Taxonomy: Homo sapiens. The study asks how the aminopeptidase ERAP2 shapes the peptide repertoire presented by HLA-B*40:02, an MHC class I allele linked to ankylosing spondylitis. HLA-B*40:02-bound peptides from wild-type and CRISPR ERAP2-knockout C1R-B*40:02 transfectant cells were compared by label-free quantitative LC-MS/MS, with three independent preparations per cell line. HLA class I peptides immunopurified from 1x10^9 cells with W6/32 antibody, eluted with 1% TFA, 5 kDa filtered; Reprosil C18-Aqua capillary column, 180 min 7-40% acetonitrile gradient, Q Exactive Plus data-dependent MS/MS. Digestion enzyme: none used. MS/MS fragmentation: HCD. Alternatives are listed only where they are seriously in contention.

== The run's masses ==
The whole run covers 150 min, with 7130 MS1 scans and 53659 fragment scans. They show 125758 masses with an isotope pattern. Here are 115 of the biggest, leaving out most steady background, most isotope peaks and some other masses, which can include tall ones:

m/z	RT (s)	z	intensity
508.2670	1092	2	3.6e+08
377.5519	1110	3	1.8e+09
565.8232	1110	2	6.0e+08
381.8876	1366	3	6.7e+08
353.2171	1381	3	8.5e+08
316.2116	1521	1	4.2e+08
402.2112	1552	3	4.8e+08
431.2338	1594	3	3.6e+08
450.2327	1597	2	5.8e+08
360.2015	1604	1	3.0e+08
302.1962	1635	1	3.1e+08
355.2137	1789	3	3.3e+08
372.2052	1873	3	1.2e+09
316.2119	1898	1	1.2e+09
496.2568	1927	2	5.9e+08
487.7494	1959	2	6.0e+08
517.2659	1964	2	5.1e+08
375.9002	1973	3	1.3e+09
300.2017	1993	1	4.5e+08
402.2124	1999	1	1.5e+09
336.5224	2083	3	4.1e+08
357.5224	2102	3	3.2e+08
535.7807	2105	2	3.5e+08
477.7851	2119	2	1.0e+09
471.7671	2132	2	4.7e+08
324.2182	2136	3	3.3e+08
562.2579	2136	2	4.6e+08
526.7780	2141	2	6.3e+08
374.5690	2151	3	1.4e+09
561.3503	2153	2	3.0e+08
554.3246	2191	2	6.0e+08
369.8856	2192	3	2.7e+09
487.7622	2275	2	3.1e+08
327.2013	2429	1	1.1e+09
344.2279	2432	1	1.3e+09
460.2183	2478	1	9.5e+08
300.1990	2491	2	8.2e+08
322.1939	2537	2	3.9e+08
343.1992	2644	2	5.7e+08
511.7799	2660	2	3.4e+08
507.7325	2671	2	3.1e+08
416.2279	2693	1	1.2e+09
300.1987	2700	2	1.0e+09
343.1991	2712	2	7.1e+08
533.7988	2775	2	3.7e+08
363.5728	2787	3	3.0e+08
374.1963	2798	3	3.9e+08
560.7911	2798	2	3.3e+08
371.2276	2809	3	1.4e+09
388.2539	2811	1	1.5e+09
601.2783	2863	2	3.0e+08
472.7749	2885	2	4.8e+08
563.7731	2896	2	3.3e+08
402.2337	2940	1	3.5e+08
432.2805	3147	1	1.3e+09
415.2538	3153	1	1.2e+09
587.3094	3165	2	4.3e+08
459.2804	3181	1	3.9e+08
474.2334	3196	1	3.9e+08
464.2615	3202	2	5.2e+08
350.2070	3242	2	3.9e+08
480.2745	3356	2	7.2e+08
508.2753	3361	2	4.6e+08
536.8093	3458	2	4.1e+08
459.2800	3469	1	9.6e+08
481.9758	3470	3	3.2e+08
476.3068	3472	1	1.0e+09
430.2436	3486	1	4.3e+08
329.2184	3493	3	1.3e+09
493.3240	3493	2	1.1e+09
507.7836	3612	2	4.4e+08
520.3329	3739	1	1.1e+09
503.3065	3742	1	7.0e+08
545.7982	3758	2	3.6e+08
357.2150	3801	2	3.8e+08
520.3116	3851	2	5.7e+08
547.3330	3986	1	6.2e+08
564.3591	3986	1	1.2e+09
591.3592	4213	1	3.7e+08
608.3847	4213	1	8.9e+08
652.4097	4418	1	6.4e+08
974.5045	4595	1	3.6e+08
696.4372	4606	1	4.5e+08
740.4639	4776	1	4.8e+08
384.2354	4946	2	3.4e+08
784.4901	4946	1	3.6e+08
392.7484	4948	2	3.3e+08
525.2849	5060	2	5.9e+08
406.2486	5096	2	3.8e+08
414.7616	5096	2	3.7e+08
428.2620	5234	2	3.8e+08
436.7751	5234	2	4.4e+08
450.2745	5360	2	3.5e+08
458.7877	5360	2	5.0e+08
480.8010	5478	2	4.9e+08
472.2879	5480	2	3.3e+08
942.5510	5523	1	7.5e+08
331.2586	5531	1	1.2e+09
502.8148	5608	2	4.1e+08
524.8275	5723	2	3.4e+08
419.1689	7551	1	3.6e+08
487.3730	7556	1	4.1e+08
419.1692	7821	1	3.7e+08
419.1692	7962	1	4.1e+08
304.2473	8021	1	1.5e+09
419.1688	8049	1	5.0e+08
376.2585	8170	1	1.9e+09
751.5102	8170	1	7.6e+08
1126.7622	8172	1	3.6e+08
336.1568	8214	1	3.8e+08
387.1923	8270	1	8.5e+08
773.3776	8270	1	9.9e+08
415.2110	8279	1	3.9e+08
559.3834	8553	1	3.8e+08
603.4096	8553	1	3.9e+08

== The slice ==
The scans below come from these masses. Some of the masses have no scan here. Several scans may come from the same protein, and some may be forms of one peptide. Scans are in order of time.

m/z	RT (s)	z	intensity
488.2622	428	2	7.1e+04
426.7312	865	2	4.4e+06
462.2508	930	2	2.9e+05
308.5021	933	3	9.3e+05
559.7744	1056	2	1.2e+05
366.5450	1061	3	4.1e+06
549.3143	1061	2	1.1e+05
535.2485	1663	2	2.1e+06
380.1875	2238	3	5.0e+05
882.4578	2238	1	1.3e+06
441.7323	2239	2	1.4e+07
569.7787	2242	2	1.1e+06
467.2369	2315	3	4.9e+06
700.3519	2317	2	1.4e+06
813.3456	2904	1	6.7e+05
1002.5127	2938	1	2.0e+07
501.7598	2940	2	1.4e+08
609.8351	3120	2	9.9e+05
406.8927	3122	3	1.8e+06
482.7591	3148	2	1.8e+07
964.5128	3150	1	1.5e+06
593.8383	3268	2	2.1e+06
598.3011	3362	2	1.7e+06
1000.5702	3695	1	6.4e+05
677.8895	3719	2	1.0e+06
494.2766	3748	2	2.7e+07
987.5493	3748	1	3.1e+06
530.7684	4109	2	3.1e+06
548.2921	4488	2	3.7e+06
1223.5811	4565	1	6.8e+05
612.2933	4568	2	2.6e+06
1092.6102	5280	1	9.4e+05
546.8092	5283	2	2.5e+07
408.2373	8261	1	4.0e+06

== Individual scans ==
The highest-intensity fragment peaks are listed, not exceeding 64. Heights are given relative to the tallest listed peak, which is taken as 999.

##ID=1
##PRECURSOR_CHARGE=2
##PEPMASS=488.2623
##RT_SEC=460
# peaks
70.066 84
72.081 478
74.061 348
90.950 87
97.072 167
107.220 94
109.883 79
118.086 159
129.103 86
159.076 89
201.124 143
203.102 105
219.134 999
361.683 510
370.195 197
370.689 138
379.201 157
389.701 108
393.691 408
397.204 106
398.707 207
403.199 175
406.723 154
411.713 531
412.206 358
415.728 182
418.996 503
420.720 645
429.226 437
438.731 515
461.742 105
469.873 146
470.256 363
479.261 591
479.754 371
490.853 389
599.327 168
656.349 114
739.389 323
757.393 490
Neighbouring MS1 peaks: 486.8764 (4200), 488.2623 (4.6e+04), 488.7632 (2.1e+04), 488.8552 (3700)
What each peak is: nothing assigned
Best match: none found

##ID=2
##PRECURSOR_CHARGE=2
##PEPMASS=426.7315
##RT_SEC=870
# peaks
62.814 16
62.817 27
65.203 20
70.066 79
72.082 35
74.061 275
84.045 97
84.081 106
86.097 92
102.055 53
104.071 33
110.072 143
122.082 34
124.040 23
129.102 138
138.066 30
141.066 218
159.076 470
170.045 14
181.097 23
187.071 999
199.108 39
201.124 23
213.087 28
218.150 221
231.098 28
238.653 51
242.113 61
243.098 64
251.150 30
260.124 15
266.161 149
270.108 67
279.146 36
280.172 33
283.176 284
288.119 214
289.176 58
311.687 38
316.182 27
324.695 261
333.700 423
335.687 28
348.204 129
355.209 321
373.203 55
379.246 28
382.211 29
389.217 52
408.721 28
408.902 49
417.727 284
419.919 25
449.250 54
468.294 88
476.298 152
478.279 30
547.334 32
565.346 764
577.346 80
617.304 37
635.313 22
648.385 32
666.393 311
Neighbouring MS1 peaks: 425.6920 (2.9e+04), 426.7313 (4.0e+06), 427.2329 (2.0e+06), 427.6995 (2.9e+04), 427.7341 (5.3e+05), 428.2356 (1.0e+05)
What each peak is:
m/z 70.066: imm. P
m/z 74.061: imm. T
m/z 84.045: imm. E-H2O
m/z 84.081: imm. K-NH3
m/z 86.097: imm. L/I
m/z 102.055: imm. E
m/z 110.072: imm. H
m/z 159.076: a2
m/z 181.097: internal TP-H2O
m/z 187.071: b2
m/z 199.108: internal TP
m/z 201.124: y2-NH3
m/z 213.087: internal ET-H2O
m/z 218.150: y2
m/z 231.098: internal ET
m/z 251.150: internal IH
m/z 260.124: a3
m/z 266.161: internal HK
m/z 270.108: b3-H2O
m/z 283.176: y5 2+
m/z 288.119: b3
m/z 324.695: y6-H2O 2+
m/z 333.700: y6 2+
m/z 348.204: internal PIH
m/z 355.209: y3
m/z 373.203: b7-H2O 2+
m/z 379.246: internal IHK
m/z 382.211: b7 2+
m/z 389.217: y7-H2O 2+
m/z 417.727: prec-H2O 2+
m/z 449.250: internal TPIH
m/z 468.294: y4
m/z 476.298: internal PIHK
m/z 565.346: y5
m/z 617.304: b6-H2O
m/z 635.313: b6
m/z 648.385: y6-H2O
m/z 666.393: y6
Best match: GETPIHKA
Posterior probability: 99%
Protein: Ankyrin repeat domain-containing protein 10 (ANKRD10, Q9NXR5)

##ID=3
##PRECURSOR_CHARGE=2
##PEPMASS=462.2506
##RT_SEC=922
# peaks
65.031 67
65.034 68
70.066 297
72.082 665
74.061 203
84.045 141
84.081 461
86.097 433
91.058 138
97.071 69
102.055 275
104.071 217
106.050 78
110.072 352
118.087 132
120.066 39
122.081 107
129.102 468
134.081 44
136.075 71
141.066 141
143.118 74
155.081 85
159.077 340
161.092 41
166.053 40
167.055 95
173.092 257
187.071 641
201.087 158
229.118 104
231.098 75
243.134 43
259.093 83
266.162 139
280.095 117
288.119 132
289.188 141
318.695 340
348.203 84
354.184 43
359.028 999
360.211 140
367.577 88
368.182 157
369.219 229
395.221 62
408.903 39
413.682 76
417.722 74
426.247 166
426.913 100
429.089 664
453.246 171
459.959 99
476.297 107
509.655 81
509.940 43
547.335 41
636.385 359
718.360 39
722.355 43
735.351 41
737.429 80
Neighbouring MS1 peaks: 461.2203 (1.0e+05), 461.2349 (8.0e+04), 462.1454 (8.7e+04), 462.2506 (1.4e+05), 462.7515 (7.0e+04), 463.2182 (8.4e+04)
Against scan 2, the neutral mass is about 71.04 Da heavier. The peaks in common include scan 2's b2 and b3. Moved by the same mass, divided by the ion's charge: scan 2's b7 2+ to 417.722 (b8 2+ here), y2 to 289.188 (y3 here), y3 to 426.247 (y4 here), y5 to 636.385 (y6 here), y5 2+ to 318.695 (y6 2+ here).
What each peak is:
m/z 70.066: imm. P
m/z 74.061: imm. T
m/z 84.045: imm. E-H2O
m/z 84.081: imm. K-NH3
m/z 86.097: imm. L/I
m/z 102.055: imm. E
m/z 110.072: imm. H
m/z 159.077: a2
m/z 161.092: y2
m/z 187.071: b2
m/z 288.119: b3
m/z 289.188: y3
m/z 318.695: y6 2+
m/z 348.203: internal PIH
m/z 360.211: y7-H2O 2+
m/z 369.219: y7 2+
m/z 417.722: b8 2+
m/z 426.247: y4
m/z 453.246: prec-H2O 2+
m/z 476.297: internal PIHK
m/z 547.335: internal PIHKA
m/z 636.385: y6
m/z 737.429: y7
Best match: GETPIHKAA
Posterior probability: 99%
Protein: Ankyrin repeat domain-containing protein 10 (ANKRD10, Q9NXR5)

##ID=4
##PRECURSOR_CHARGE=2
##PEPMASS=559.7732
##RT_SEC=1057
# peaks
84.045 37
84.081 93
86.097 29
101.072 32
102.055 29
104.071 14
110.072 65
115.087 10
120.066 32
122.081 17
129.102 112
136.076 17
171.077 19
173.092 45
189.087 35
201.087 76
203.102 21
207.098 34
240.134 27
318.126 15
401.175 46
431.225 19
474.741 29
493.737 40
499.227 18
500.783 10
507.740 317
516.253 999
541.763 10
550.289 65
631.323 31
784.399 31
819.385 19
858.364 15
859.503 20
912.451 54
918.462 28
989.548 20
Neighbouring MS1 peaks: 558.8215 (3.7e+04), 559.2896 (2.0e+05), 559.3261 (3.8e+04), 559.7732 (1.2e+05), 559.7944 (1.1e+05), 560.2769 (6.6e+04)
What each peak is:
m/z 84.045: imm. E-H2O
m/z 101.072: imm. Q
m/z 102.055: y1-H2O
m/z 120.066: y1
m/z 173.092: a2
m/z 189.087: y2-H2O
m/z 201.087: b2
m/z 207.098: y2
m/z 318.126: y3-NH3
m/z 784.399: b7
m/z 819.385: y7
m/z 912.451: b8
m/z 918.462: y8
Best match: AEVQREAQST
Posterior probability: 90%
Protein: Nuclear mitotic apparatus protein 1 (NUMA1, Q14980)

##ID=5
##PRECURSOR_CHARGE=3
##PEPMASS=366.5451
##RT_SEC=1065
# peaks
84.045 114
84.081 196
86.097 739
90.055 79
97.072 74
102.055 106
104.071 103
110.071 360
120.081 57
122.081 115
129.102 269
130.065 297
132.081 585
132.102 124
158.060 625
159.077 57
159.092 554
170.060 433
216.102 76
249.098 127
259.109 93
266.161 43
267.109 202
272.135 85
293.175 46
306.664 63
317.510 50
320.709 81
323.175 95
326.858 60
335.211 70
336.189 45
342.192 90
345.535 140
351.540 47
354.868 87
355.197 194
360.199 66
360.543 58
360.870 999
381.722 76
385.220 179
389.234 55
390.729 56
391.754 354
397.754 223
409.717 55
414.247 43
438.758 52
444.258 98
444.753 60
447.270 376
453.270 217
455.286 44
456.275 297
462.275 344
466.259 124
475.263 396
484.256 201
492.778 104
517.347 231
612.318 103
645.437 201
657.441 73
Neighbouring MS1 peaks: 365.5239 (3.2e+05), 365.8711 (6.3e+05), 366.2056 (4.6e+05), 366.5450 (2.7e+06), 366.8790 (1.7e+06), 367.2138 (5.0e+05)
What each peak is:
m/z 84.045: imm. E-H2O
m/z 84.081: imm. K-NH3
m/z 86.097: imm. L/I
m/z 102.055: imm. E
m/z 110.071: imm. H
m/z 132.102: y1
m/z 159.092: imm. W
m/z 360.543: prec-H2O 3+
m/z 360.870: prec-NH3 3+
m/z 391.754: y6 2+
m/z 447.270: y7-H2O 2+
m/z 456.275: y7 2+
m/z 517.347: y4
m/z 645.437: y5
Best match: WEHKTRKL
Posterior probability: 99%
Protein: Phosphatidylethanolamine N-methyltransferase (PEMT, Q9UBM1)

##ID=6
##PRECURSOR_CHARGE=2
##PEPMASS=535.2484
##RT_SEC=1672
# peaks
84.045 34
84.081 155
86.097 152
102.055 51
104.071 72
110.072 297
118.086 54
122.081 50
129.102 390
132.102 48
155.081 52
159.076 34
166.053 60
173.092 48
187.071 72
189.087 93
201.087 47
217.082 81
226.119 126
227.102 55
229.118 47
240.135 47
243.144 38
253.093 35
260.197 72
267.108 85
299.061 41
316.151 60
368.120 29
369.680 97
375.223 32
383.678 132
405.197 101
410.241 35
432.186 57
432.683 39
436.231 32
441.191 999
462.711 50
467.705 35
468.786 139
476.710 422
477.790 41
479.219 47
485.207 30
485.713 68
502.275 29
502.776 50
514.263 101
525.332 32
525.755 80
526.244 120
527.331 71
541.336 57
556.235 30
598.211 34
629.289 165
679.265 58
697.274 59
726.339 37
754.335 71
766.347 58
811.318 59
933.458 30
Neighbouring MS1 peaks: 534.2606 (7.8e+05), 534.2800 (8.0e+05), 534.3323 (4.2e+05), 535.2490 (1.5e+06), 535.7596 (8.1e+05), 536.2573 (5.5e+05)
What each peak is:
m/z 84.045: imm. E-H2O
m/z 86.097: imm. L/I
m/z 102.055: imm. E
m/z 110.072: imm. H
m/z 118.086: y1
m/z 159.076: internal DA-CO
m/z 187.071: internal DA
m/z 229.118: internal ID
m/z 253.093: internal DH
m/z 368.120: internal DDH
m/z 383.678: b6 2+
m/z 432.186: b7-H2O 2+
m/z 432.683: b7-NH3 2+
m/z 441.191: b7 2+
m/z 467.705: b8-H2O 2+
m/z 476.710: b8 2+
m/z 514.263: b4
m/z 526.244: prec-H2O 2+
m/z 556.235: y5
m/z 629.289: b5
m/z 766.347: b6
Best match: REIDDHDAV
Posterior probability: 99%
Protein: Beta-galactoside alpha-2,6-sialyltransferase 1 (ST6GAL1, P15907)

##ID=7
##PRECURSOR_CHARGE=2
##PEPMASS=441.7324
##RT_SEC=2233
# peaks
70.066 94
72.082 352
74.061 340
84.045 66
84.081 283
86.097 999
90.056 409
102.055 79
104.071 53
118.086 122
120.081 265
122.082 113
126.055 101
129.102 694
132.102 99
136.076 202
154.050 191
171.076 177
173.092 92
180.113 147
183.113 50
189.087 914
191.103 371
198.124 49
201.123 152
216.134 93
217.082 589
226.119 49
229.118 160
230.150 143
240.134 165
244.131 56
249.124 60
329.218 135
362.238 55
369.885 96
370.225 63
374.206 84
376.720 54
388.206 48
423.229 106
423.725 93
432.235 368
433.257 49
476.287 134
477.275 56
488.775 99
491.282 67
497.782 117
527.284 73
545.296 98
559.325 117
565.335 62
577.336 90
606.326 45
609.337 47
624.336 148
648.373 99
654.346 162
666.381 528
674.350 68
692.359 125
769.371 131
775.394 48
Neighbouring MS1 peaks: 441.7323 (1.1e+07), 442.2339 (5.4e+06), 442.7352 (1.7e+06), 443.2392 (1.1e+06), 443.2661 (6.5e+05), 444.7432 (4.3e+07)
What each peak is:
m/z 72.082: imm. V
m/z 74.061: imm. T
m/z 84.045: imm. E-H2O
m/z 84.081: imm. K-NH3
m/z 90.056: y1
m/z 102.055: imm. E
m/z 120.081: imm. F
m/z 173.092: y2-H2O
m/z 189.087: a2
m/z 191.103: y2
m/z 217.082: b2
m/z 329.218: internal TKV
m/z 388.206: b7-H2O 2+
m/z 476.287: internal TKVF
m/z 527.284: b5-H2O
m/z 545.296: b5
m/z 565.335: y5
m/z 648.373: y6-H2O
m/z 666.381: y6
m/z 674.350: b6-H2O
m/z 692.359: b6
m/z 775.394: b7-H2O
Best match: SETKVFTA
Posterior probability: 99%
Protein: Ubiquitin-associated protein 2 (UBAP2, Q5T6F2)

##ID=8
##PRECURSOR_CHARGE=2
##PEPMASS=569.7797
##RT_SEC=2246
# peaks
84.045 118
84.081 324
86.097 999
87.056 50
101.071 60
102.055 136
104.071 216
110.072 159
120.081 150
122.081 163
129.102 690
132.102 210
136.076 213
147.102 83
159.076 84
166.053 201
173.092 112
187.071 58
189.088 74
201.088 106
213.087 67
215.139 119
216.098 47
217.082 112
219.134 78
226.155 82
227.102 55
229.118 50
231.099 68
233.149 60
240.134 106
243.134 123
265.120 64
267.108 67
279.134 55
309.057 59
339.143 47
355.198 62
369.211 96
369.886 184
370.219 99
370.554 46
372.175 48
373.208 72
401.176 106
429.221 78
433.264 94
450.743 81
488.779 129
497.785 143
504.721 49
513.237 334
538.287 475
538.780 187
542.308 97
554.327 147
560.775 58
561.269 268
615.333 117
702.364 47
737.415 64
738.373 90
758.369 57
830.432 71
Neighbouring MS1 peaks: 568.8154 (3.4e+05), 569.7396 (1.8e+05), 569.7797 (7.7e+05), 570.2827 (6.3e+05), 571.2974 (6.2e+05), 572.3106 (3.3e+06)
What each peak is:
m/z 84.045: imm. E-H2O
m/z 86.097: imm. L/I
m/z 102.055: imm. E
m/z 132.102: y1
m/z 136.076: imm. Y
m/z 215.139: y2-H2O
m/z 233.149: y2
m/z 372.175: b6 2+
m/z 401.176: b3
m/z 560.775: prec-H2O 2+
m/z 561.269: prec-NH3 2+
m/z 738.373: y6
Best match: REDEGRYTI
Posterior probability: 90%
Protein: Myosin-binding protein C, fast-type (MYBPC2, Q14324)

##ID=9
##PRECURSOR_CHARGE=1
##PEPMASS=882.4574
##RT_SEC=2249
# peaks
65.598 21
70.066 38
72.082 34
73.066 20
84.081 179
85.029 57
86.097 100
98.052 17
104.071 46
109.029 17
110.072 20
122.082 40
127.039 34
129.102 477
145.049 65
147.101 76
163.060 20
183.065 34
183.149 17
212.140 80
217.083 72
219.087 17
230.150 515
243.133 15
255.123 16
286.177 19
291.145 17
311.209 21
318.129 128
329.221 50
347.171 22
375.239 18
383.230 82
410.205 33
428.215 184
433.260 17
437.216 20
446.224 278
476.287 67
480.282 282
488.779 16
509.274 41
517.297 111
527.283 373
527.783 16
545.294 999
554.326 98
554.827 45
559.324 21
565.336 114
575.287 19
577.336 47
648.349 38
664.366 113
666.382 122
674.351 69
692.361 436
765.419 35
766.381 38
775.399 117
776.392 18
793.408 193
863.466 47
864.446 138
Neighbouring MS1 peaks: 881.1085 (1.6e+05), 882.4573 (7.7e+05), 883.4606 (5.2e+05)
Same neutral mass as scan 7, in a different charge state and at about the same time. The peaks in common include scan 7's b2, b5, b6, y5 and y6.
What each peak is:
m/z 72.082: imm. V
m/z 84.081: imm. K-NH3
m/z 212.140: internal TK-H2O
m/z 217.083: b2
m/z 230.150: internal TK
m/z 311.209: internal TKV-H2O
m/z 318.129: b3
m/z 329.221: internal TKV
m/z 375.239: internal KVF
m/z 428.215: b4-H2O
m/z 446.224: b4
m/z 476.287: internal TKVF
m/z 517.297: a5
m/z 527.283: b5-H2O
m/z 545.294: b5
m/z 565.336: y5
m/z 664.366: a6
m/z 666.382: y6
m/z 674.351: b6-H2O
m/z 692.361: b6
m/z 765.419: a7
m/z 775.399: b7-H2O
m/z 793.408: b7
m/z 864.446: prec-H2O
Best match: SETKVFTA
Posterior probability: 99%
Protein: Ubiquitin-associated protein 2 (UBAP2, Q5T6F2)

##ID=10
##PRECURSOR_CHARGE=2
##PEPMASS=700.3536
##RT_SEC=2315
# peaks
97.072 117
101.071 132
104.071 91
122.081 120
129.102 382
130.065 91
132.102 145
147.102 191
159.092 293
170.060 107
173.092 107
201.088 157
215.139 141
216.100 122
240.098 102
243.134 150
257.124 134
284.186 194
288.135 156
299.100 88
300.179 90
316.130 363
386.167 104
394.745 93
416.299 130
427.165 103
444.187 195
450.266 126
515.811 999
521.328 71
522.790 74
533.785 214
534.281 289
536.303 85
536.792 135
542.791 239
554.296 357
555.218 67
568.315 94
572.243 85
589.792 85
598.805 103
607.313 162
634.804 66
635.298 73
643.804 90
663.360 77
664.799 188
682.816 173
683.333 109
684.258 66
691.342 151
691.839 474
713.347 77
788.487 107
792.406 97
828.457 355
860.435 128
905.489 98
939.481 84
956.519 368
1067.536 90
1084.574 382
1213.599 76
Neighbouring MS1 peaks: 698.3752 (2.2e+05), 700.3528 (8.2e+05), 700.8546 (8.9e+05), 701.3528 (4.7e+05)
What each peak is:
m/z 101.071: imm. Q
m/z 132.102: y1
m/z 159.092: imm. W
m/z 257.124: internal QQ
m/z 288.135: a2
m/z 316.130: b2
m/z 386.167: internal EQQ
m/z 416.299: y3
m/z 427.165: b3-NH3
m/z 444.187: b3
m/z 533.785: y9-H2O 2+
m/z 534.281: y9-NH3 2+
m/z 542.791: y9 2+
m/z 555.218: b4-NH3
m/z 572.243: b4
m/z 607.313: y10 2+
m/z 634.804: b10 2+
m/z 684.258: b5-NH3
m/z 691.342: prec-H2O 2+
m/z 691.839: prec-NH3 2+
m/z 828.457: y7
m/z 939.481: y8-NH3
m/z 956.519: y8
m/z 1084.574: y9
Best match: WEQQEPGERKL
Posterior probability: 99%
Protein: Ribosome biogenesis protein BOP1 (BOP1, Q14137)

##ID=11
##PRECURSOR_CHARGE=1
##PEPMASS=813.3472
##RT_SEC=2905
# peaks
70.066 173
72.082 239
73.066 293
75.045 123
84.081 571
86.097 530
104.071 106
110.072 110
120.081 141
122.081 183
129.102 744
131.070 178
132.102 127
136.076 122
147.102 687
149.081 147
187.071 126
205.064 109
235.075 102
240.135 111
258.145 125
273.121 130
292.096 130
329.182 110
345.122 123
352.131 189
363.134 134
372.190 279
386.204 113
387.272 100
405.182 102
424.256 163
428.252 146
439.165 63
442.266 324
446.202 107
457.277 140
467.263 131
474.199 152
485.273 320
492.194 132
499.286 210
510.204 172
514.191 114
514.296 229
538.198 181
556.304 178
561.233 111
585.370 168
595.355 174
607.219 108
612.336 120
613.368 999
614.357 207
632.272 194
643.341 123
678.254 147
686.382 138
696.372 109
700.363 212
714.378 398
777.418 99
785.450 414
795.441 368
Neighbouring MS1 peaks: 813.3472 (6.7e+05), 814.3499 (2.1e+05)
What each peak is:
m/z 72.082: imm. V
m/z 120.081: imm. F
m/z 187.071: b2
m/z 258.145: y3-H2O
m/z 405.182: y4-H2O
m/z 474.199: b5-CH4SO
m/z 510.204: a5
m/z 538.198: b5
m/z 561.233: b6-CH4SO
m/z 607.219: b6-H2O
m/z 632.272: b7-CH4SO
m/z 678.254: b7-H2O
Best match: GEFGM(+15.99)SAV
Posterior probability: 90%
Protein: Interferon regulatory factor 4 (IRF4, Q15306)

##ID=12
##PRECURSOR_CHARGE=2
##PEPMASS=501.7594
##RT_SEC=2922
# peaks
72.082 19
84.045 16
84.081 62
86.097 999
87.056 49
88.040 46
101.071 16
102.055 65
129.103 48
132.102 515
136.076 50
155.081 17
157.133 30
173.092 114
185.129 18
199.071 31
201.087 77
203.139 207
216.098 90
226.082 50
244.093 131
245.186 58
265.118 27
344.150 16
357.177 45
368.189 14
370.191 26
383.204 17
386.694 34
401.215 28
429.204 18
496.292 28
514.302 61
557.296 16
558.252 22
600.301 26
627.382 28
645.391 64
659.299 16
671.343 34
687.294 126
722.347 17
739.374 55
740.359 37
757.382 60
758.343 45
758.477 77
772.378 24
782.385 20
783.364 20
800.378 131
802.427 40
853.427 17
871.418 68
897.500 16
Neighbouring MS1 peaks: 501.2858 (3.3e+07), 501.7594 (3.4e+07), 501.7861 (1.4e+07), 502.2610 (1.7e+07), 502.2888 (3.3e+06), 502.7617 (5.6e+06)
What each peak is:
m/z 84.045: imm. E-H2O
m/z 84.081: imm. K-NH3
m/z 86.097: imm. L/I
m/z 87.056: imm. N
m/z 88.040: imm. D
m/z 102.055: imm. E
m/z 132.102: y1
m/z 173.092: a2
m/z 185.129: y2-H2O
m/z 201.087: b2
m/z 203.139: y2
m/z 216.098: internal EN-CO
m/z 226.082: internal EN-H2O
m/z 244.093: internal EN
m/z 344.150: b6 2+
m/z 558.252: b5
m/z 659.299: a6
m/z 687.294: b6
m/z 772.378: a7
m/z 800.378: b7
m/z 802.427: y7
m/z 871.418: b8
Best match: AENKDEIAL
Posterior probability: 99%
Protein: X-ray repair cross-complementing protein 5 (XRCC5, P13010)

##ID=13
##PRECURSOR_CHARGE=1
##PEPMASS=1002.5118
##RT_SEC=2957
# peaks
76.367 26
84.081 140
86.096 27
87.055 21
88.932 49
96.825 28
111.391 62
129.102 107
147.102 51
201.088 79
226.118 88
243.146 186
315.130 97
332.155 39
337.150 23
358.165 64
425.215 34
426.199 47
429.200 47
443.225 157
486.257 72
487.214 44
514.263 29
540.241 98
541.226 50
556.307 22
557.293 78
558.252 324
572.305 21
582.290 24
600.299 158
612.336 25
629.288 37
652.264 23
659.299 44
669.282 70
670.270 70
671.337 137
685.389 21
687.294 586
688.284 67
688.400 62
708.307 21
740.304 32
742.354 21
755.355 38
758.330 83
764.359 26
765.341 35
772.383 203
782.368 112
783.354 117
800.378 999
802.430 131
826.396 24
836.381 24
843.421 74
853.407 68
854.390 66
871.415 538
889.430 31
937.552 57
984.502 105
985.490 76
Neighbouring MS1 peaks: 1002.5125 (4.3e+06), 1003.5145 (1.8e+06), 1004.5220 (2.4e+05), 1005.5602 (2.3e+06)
The same neutral mass as scan 12, in a different charge state. Shared peaks include scan 12's b2, b5, b6, b7, b8 and y7.
What each peak is:
m/z 84.081: imm. K-NH3
m/z 86.096: imm. L/I
m/z 87.055: imm. N
m/z 201.088: b2
m/z 243.146: internal NK
m/z 315.130: b3
m/z 425.215: b4-H2O
m/z 426.199: b4-NH3
m/z 429.200: internal DEIA
m/z 443.225: b4
m/z 486.257: internal KDEI
m/z 487.214: internal ENKD
m/z 540.241: b5-H2O
m/z 541.226: b5-NH3
m/z 558.252: b5
m/z 659.299: a6
m/z 669.282: b6-H2O
m/z 670.270: b6-NH3
m/z 687.294: b6
m/z 772.383: a7
m/z 782.368: b7-H2O
m/z 783.354: b7-NH3
m/z 800.378: b7
m/z 802.430: y7
m/z 843.421: a8
m/z 853.407: b8-H2O
m/z 854.390: b8-NH3
m/z 871.415: b8
m/z 984.502: prec-H2O
m/z 985.490: prec-NH3
Best match: AENKDEIAL
Posterior probability: 99%
Protein: X-ray repair cross-complementing protein 5 (XRCC5, P13010)

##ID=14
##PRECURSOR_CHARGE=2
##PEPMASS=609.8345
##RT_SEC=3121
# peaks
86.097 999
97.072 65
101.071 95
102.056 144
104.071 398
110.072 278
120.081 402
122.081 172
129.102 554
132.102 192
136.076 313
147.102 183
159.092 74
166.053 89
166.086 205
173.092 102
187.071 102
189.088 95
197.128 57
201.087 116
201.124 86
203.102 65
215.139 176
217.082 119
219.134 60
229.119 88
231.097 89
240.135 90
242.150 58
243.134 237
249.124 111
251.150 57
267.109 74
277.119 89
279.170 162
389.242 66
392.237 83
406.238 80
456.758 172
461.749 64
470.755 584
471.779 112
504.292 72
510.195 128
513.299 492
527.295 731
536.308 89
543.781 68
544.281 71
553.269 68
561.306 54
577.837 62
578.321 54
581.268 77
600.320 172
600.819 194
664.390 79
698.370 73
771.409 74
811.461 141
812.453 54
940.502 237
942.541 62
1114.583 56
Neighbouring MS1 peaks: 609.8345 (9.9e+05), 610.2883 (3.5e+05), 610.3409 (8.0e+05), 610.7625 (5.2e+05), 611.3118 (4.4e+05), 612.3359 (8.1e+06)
What each peak is:
m/z 86.097: imm. L/I
m/z 102.056: imm. E
m/z 110.072: imm. H
m/z 120.081: imm. F
m/z 166.086: y1
m/z 215.139: internal IE-CO
m/z 243.134: internal IE
m/z 249.124: a2
m/z 251.150: internal HI
m/z 277.119: b2
m/z 279.170: y2
m/z 406.238: b6 2+
m/z 461.749: b7-H2O 2+
m/z 470.755: b7 2+
m/z 471.779: y7 2+
m/z 527.295: b8 2+
m/z 536.308: y8 2+
m/z 544.281: b4-NH3
m/z 561.306: b4
m/z 698.370: b5
m/z 811.461: b6
m/z 940.502: b7
m/z 942.541: y7
Best match: FEKRHIEIF
Posterior probability: 99%
Protein: X-ray repair cross-complementing protein 5 (XRCC5, P13010)

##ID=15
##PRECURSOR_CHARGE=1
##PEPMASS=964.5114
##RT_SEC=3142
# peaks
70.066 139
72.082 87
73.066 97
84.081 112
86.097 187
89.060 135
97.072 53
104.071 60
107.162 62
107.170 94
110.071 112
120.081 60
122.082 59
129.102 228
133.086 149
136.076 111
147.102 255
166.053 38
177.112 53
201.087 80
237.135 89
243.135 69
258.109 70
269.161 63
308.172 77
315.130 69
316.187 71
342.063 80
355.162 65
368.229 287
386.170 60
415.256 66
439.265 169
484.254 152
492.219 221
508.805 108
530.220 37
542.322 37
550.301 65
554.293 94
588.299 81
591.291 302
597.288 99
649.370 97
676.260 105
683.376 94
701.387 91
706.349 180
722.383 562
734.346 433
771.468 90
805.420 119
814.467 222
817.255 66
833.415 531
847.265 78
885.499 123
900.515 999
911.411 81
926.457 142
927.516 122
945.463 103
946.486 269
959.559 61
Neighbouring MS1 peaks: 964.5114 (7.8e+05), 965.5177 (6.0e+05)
What each peak is:
m/z 70.066: imm. P
m/z 72.082: imm. V
m/z 86.097: imm. L/I
m/z 110.071: imm. H
m/z 243.135: b2
m/z 258.109: internal ADA
m/z 308.172: internal AHV
m/z 355.162: internal PADA
m/z 368.229: y3
m/z 439.265: y4
m/z 492.219: internal PADAH
m/z 554.293: y5
m/z 591.291: internal PADAHV
m/z 597.288: b6
m/z 706.349: a7
m/z 722.383: y7
m/z 734.346: b7
m/z 805.420: a8
m/z 833.415: b8
Best match: IEPADAHVL
Posterior probability: 99%
Protein: N-alpha-acetyltransferase 50 (NAA50, Q9GZZ1)

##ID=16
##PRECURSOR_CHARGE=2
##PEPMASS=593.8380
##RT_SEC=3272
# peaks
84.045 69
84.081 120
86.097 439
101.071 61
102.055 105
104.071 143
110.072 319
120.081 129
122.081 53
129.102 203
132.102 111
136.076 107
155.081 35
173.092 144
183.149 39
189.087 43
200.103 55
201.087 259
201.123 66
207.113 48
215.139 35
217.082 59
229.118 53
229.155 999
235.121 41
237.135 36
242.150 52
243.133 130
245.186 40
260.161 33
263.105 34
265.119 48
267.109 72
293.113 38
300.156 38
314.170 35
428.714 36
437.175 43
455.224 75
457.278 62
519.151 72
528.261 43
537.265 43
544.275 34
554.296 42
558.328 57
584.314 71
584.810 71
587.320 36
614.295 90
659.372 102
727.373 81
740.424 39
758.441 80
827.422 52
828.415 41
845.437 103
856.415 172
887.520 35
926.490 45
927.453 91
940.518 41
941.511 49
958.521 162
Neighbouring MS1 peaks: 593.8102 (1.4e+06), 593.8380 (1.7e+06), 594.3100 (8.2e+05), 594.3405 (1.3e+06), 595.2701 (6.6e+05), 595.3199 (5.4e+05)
What each peak is:
m/z 84.045: imm. E-H2O
m/z 84.081: imm. K-NH3
m/z 86.097: imm. L/I
m/z 101.071: imm. Q
m/z 102.055: imm. E
m/z 132.102: y1
m/z 173.092: a2
m/z 201.087: b2
m/z 201.123: internal VT
m/z 229.118: internal EV
m/z 229.155: y2
m/z 242.150: internal QI
m/z 300.156: b3
m/z 457.278: internal KSQI
m/z 827.422: b8-H2O
m/z 828.415: b8-NH3
m/z 845.437: b8
m/z 887.520: y8
m/z 940.518: b9-H2O
m/z 958.521: b9
Best match: AEVTTKSQIPL
Posterior probability: 99%
Protein: X-ray repair cross-complementing protein 5 (XRCC5, P13010)

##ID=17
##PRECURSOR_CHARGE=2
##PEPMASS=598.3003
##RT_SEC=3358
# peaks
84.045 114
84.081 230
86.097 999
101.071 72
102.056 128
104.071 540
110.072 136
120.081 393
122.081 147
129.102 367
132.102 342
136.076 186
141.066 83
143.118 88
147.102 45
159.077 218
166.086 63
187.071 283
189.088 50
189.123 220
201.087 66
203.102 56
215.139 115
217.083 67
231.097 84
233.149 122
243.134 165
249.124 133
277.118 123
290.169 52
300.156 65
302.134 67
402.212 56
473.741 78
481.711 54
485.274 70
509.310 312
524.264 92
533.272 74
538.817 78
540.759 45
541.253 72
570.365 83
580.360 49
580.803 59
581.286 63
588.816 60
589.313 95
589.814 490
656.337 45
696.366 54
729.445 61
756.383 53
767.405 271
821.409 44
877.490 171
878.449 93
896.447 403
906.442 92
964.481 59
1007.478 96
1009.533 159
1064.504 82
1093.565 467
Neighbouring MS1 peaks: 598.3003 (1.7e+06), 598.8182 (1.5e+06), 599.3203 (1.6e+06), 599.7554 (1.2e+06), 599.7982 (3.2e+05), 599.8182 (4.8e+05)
What each peak is:
m/z 84.045: imm. E-H2O
m/z 86.097: imm. L/I
m/z 102.056: imm. E
m/z 132.102: y1
m/z 136.076: imm. Y
m/z 159.077: a2
m/z 187.071: b2
m/z 189.123: y2
m/z 290.169: y3
m/z 300.156: b3
m/z 656.337: b6
m/z 696.366: y6
m/z 767.405: y7
m/z 896.447: y8
m/z 1007.478: b9
m/z 1009.533: y9
m/z 1064.504: b10
Best match: GEIEARYSTGL
Posterior probability: 99%
Protein: Chromosome transmission fidelity protein 8 homolog (CHTF8, P0CG13)

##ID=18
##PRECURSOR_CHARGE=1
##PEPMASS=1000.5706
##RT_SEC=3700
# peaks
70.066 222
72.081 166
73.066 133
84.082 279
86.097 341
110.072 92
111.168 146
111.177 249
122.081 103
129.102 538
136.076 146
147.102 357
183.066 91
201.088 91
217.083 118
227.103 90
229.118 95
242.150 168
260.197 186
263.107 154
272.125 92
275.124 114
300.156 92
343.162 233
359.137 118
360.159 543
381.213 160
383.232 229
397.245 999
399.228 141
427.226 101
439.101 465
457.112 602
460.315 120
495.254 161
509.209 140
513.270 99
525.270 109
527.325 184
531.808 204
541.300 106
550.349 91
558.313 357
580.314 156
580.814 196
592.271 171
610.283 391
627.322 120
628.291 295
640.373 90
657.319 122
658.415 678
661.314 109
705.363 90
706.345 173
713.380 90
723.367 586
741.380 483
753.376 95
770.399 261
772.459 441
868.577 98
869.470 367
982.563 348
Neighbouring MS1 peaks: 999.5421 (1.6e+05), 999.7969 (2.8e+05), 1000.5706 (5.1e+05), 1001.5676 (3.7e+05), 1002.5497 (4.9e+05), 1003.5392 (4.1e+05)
What each peak is:
m/z 70.066: imm. P
m/z 72.081: imm. V
m/z 84.082: imm. K-NH3
m/z 86.097: imm. L/I
m/z 229.118: b2
m/z 260.197: y2
m/z 343.162: b3
m/z 399.228: internal PTSI
m/z 460.315: y4
m/z 610.283: b6-H2O
m/z 628.291: b6
m/z 658.415: y6
m/z 713.380: a7
m/z 723.367: b7-H2O
m/z 741.380: b7
m/z 772.459: y7
m/z 869.470: b8
m/z 982.563: prec-H2O
Best match: VENPTSIKL
Posterior probability: 99%
Protein: HMG domain-containing protein 3 (HMGXB3, Q12766)

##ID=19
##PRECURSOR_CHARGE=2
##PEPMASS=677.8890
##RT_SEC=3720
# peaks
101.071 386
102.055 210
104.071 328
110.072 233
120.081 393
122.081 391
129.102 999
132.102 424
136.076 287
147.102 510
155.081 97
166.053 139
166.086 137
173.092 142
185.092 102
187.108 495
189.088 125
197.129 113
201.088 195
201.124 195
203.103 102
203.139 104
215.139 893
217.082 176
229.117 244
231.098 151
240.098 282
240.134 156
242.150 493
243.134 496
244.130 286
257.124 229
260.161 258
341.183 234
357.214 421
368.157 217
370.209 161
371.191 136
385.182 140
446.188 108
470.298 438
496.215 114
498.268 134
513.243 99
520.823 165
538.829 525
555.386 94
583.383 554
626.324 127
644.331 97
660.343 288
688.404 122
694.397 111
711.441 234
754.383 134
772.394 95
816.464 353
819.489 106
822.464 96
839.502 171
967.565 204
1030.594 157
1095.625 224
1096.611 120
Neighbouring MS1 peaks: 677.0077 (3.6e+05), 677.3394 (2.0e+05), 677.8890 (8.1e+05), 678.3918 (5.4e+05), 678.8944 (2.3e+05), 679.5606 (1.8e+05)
What each peak is:
m/z 101.071: imm. Q
m/z 132.102: y1
m/z 242.150: y2-H2O
m/z 243.134: y2-NH3
m/z 244.130: b2
m/z 260.161: y2
m/z 357.214: b3
m/z 370.209: y3-H2O
m/z 371.191: y3-NH3
m/z 385.182: internal QQQ
m/z 470.298: b4
m/z 498.268: y4-H2O
m/z 513.243: internal QQQQ
m/z 555.386: a5
m/z 583.383: b5
m/z 644.331: y5
m/z 711.441: b6
m/z 772.394: y6
m/z 822.464: b7-NH3
m/z 839.502: b7
m/z 967.565: b8
m/z 1095.625: b9
Best match: KDILLQQQQQL
Posterior probability: 99%
Protein: Interferon regulatory factor 2-binding protein 2 (IRF2BP2, Q7Z5L9)

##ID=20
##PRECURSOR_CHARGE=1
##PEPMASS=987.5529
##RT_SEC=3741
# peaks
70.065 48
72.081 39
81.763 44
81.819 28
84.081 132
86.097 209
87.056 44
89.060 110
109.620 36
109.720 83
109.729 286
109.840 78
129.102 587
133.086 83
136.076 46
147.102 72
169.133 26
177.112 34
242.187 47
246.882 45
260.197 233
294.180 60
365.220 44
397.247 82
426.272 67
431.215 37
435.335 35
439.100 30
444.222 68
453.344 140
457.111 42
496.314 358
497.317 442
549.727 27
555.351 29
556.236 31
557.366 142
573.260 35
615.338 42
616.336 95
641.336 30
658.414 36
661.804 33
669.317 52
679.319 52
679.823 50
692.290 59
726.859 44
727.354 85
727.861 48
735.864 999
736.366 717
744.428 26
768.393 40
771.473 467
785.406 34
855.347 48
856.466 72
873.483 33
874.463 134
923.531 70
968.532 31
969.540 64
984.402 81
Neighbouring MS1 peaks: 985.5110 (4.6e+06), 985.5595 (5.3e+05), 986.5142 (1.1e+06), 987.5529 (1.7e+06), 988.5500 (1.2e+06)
What each peak is:
m/z 72.081: imm. V
m/z 86.097: imm. L/I
m/z 444.222: b4
m/z 556.236: b5-NH3
m/z 573.260: b5
m/z 669.317: b6-NH3
m/z 768.393: b7-NH3
m/z 771.473: y7
m/z 785.406: b7
m/z 856.466: b8
m/z 969.540: prec-H2O
Best match: SEARELVAL
Posterior probability: 90%
Protein: Cytochrome P450 1B1 (CYP1B1, Q16678)

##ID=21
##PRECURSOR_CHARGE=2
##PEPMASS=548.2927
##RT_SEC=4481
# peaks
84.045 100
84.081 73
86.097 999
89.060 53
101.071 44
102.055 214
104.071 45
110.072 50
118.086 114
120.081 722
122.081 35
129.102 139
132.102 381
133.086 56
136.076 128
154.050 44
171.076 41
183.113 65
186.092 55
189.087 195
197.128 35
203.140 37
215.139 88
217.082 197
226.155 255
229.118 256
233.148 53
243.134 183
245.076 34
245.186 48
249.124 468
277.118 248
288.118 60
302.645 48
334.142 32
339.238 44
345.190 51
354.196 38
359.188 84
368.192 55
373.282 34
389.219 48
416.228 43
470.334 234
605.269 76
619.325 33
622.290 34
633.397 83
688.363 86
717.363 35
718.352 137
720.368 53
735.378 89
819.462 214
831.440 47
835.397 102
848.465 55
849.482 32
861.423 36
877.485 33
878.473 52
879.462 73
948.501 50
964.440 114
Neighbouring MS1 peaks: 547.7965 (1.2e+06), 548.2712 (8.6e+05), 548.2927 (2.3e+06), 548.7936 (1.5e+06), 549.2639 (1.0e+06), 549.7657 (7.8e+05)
What each peak is:
m/z 84.045: imm. E-H2O
m/z 84.081: imm. K-NH3
m/z 86.097: imm. L/I
m/z 102.055: imm. E
m/z 120.081: imm. F
m/z 132.102: y1
m/z 136.076: imm. Y
m/z 226.155: internal PK
m/z 245.186: y2
m/z 249.124: a2
m/z 277.118: b2
m/z 334.142: b3
m/z 339.238: internal PKL
m/z 373.282: y3
m/z 389.219: internal YPK
m/z 470.334: y4
m/z 633.397: y5
m/z 819.462: y7
m/z 948.501: y8
Best match: FEGEYPKLL
Posterior probability: 99%
Protein: Conserved oligomeric Golgi complex subunit 5 (COG5, Q9UP83)

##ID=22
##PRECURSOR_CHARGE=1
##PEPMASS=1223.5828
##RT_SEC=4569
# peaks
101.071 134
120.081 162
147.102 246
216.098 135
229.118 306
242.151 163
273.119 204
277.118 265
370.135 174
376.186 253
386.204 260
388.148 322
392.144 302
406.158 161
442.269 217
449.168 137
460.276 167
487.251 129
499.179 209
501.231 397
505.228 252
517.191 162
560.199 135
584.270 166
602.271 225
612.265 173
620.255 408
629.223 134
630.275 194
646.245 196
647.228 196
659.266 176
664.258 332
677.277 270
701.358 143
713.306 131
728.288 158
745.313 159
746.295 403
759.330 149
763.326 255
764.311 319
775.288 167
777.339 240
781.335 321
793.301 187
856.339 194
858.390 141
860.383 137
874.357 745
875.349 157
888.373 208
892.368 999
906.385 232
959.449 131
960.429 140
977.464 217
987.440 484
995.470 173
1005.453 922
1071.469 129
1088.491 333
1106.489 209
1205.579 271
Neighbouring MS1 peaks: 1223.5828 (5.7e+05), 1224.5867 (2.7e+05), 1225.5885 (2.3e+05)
What each peak is:
m/z 101.071: imm. Q
m/z 120.081: imm. F
m/z 216.098: internal SQ
m/z 229.118: b2
m/z 242.151: internal QL
m/z 273.119: internal GSQ
m/z 277.118: internal EF
m/z 376.186: b3
m/z 386.204: internal GSQL
m/z 388.148: internal DGSQ
m/z 392.144: internal FED
m/z 406.158: internal EFE
m/z 442.269: y4-H2O
m/z 449.168: internal FEDG
m/z 460.276: y4
m/z 505.228: b4
m/z 620.255: b5
m/z 659.266: b6-H2O
m/z 677.277: b6
m/z 746.295: b7-H2O
m/z 764.311: b7
m/z 874.357: b8-H2O
m/z 875.349: b8-NH3
m/z 892.368: b8
m/z 977.464: y9-H2O
m/z 987.440: b9-H2O
m/z 995.470: y9
m/z 1005.453: b9
m/z 1088.491: b10-H2O
m/z 1106.489: b10
Best match: VEFEDGSQLTV
Posterior probability: 99%
Protein: Lysine-specific demethylase 4B (KDM4B, O94953)

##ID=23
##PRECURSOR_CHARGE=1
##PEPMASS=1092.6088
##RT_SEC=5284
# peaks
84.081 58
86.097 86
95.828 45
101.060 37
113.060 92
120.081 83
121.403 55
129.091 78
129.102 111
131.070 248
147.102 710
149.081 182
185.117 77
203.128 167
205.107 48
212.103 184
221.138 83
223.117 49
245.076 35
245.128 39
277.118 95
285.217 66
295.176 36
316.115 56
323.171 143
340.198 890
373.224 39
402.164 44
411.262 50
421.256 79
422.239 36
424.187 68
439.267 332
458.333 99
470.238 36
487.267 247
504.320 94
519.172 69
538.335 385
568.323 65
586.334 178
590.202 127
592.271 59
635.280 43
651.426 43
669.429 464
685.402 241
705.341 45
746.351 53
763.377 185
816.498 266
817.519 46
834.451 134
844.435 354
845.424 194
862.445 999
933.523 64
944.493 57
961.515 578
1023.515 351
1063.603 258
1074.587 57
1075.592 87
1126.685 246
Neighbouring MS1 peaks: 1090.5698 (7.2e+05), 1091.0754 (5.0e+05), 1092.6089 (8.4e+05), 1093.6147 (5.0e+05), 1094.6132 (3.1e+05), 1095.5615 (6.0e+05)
What each peak is:
m/z 84.081: imm. K-NH3
m/z 86.097: imm. L/I
m/z 120.081: imm. F
m/z 277.118: b2
m/z 340.198: internal PNK
m/z 424.187: b3
m/z 439.267: internal PNKV
m/z 458.333: y4
m/z 487.267: internal FPNK
m/z 538.335: internal PNKVV
m/z 635.280: b5
m/z 669.429: y6
m/z 746.351: b6-NH3
m/z 763.377: b6
m/z 816.498: y7
m/z 834.451: a7
m/z 844.435: b7-H2O
m/z 845.424: b7-NH3
m/z 862.445: b7
m/z 933.523: a8
m/z 944.493: b8-NH3
m/z 961.515: b8
m/z 1075.592: prec-NH3
Best match: FEFPNKVVL
Posterior probability: 99%
Protein: Solute carrier family 35 member F5 (SLC35F5, Q8WV83)

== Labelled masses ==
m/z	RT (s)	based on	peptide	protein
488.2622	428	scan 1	not assigned	-
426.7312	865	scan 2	GETPIHKA	ANKRD10
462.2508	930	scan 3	GETPIHKAA	ANKRD10
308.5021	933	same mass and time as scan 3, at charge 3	GETPIHKAA	ANKRD10
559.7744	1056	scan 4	AEVQREAQST	NUMA1
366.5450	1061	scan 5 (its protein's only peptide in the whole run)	WEHKTRKL	PEMT (rests on one peptide)
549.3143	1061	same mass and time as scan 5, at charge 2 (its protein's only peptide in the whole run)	WEHKTRKL	PEMT (rests on one peptide)
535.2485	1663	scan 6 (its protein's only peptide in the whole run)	REIDDHDAV	ST6GAL1 (rests on one peptide)
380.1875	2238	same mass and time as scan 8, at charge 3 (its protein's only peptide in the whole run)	REDEGRYTI	MYBPC2 (rests on one peptide)
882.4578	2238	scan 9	SETKVFTA	UBAP2
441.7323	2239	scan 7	SETKVFTA	UBAP2
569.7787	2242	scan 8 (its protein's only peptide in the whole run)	REDEGRYTI	MYBPC2 (rests on one peptide)
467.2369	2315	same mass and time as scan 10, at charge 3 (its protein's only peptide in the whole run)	WEQQEPGERKL	BOP1 (rests on one peptide)
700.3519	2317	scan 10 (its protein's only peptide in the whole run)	WEQQEPGERKL	BOP1 (rests on one peptide)
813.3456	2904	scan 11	GEFGM(+15.99)SAV	IRF4
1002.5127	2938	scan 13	AENKDEIAL	XRCC5
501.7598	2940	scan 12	AENKDEIAL	XRCC5
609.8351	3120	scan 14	FEKRHIEIF	XRCC5
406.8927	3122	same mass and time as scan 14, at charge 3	FEKRHIEIF	XRCC5
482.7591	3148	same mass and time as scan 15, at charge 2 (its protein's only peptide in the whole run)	IEPADAHVL	NAA50 (rests on one peptide)
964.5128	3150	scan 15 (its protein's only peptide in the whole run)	IEPADAHVL	NAA50 (rests on one peptide)
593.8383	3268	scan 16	AEVTTKSQIPL	XRCC5
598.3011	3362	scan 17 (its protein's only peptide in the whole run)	GEIEARYSTGL	CHTF8 (rests on one peptide)
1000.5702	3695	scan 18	VENPTSIKL	HMGXB3
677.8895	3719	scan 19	KDILLQQQQQL	IRF2BP2
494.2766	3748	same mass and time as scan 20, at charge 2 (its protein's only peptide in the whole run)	SEARELVAL	CYP1B1 (rests on one peptide)
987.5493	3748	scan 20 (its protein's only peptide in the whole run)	SEARELVAL	CYP1B1 (rests on one peptide)
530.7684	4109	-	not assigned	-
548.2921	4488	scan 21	FEGEYPKLL	COG5
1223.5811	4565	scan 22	VEFEDGSQLTV	KDM4B
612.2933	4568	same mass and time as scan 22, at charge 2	VEFEDGSQLTV	KDM4B
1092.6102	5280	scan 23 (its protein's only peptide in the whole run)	FEFPNKVVL	SLC35F5 (rests on one peptide)
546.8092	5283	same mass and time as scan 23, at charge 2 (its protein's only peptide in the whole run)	FEFPNKVVL	SLC35F5 (rests on one peptide)
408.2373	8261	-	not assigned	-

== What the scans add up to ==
- Scans 2 and 3: 2 peptides of Ankyrin repeat domain-containing protein 10 (ANKRD10, Q9NXR5). These scans cover residues 125-133 of its 420 residues.
- Scans 12, 13, 14 and 16: 3 peptides of X-ray repair cross-complementing protein 5 (XRCC5, P13010). These scans cover residues 48-56, 127-135 and 520-530 of its 732 residues.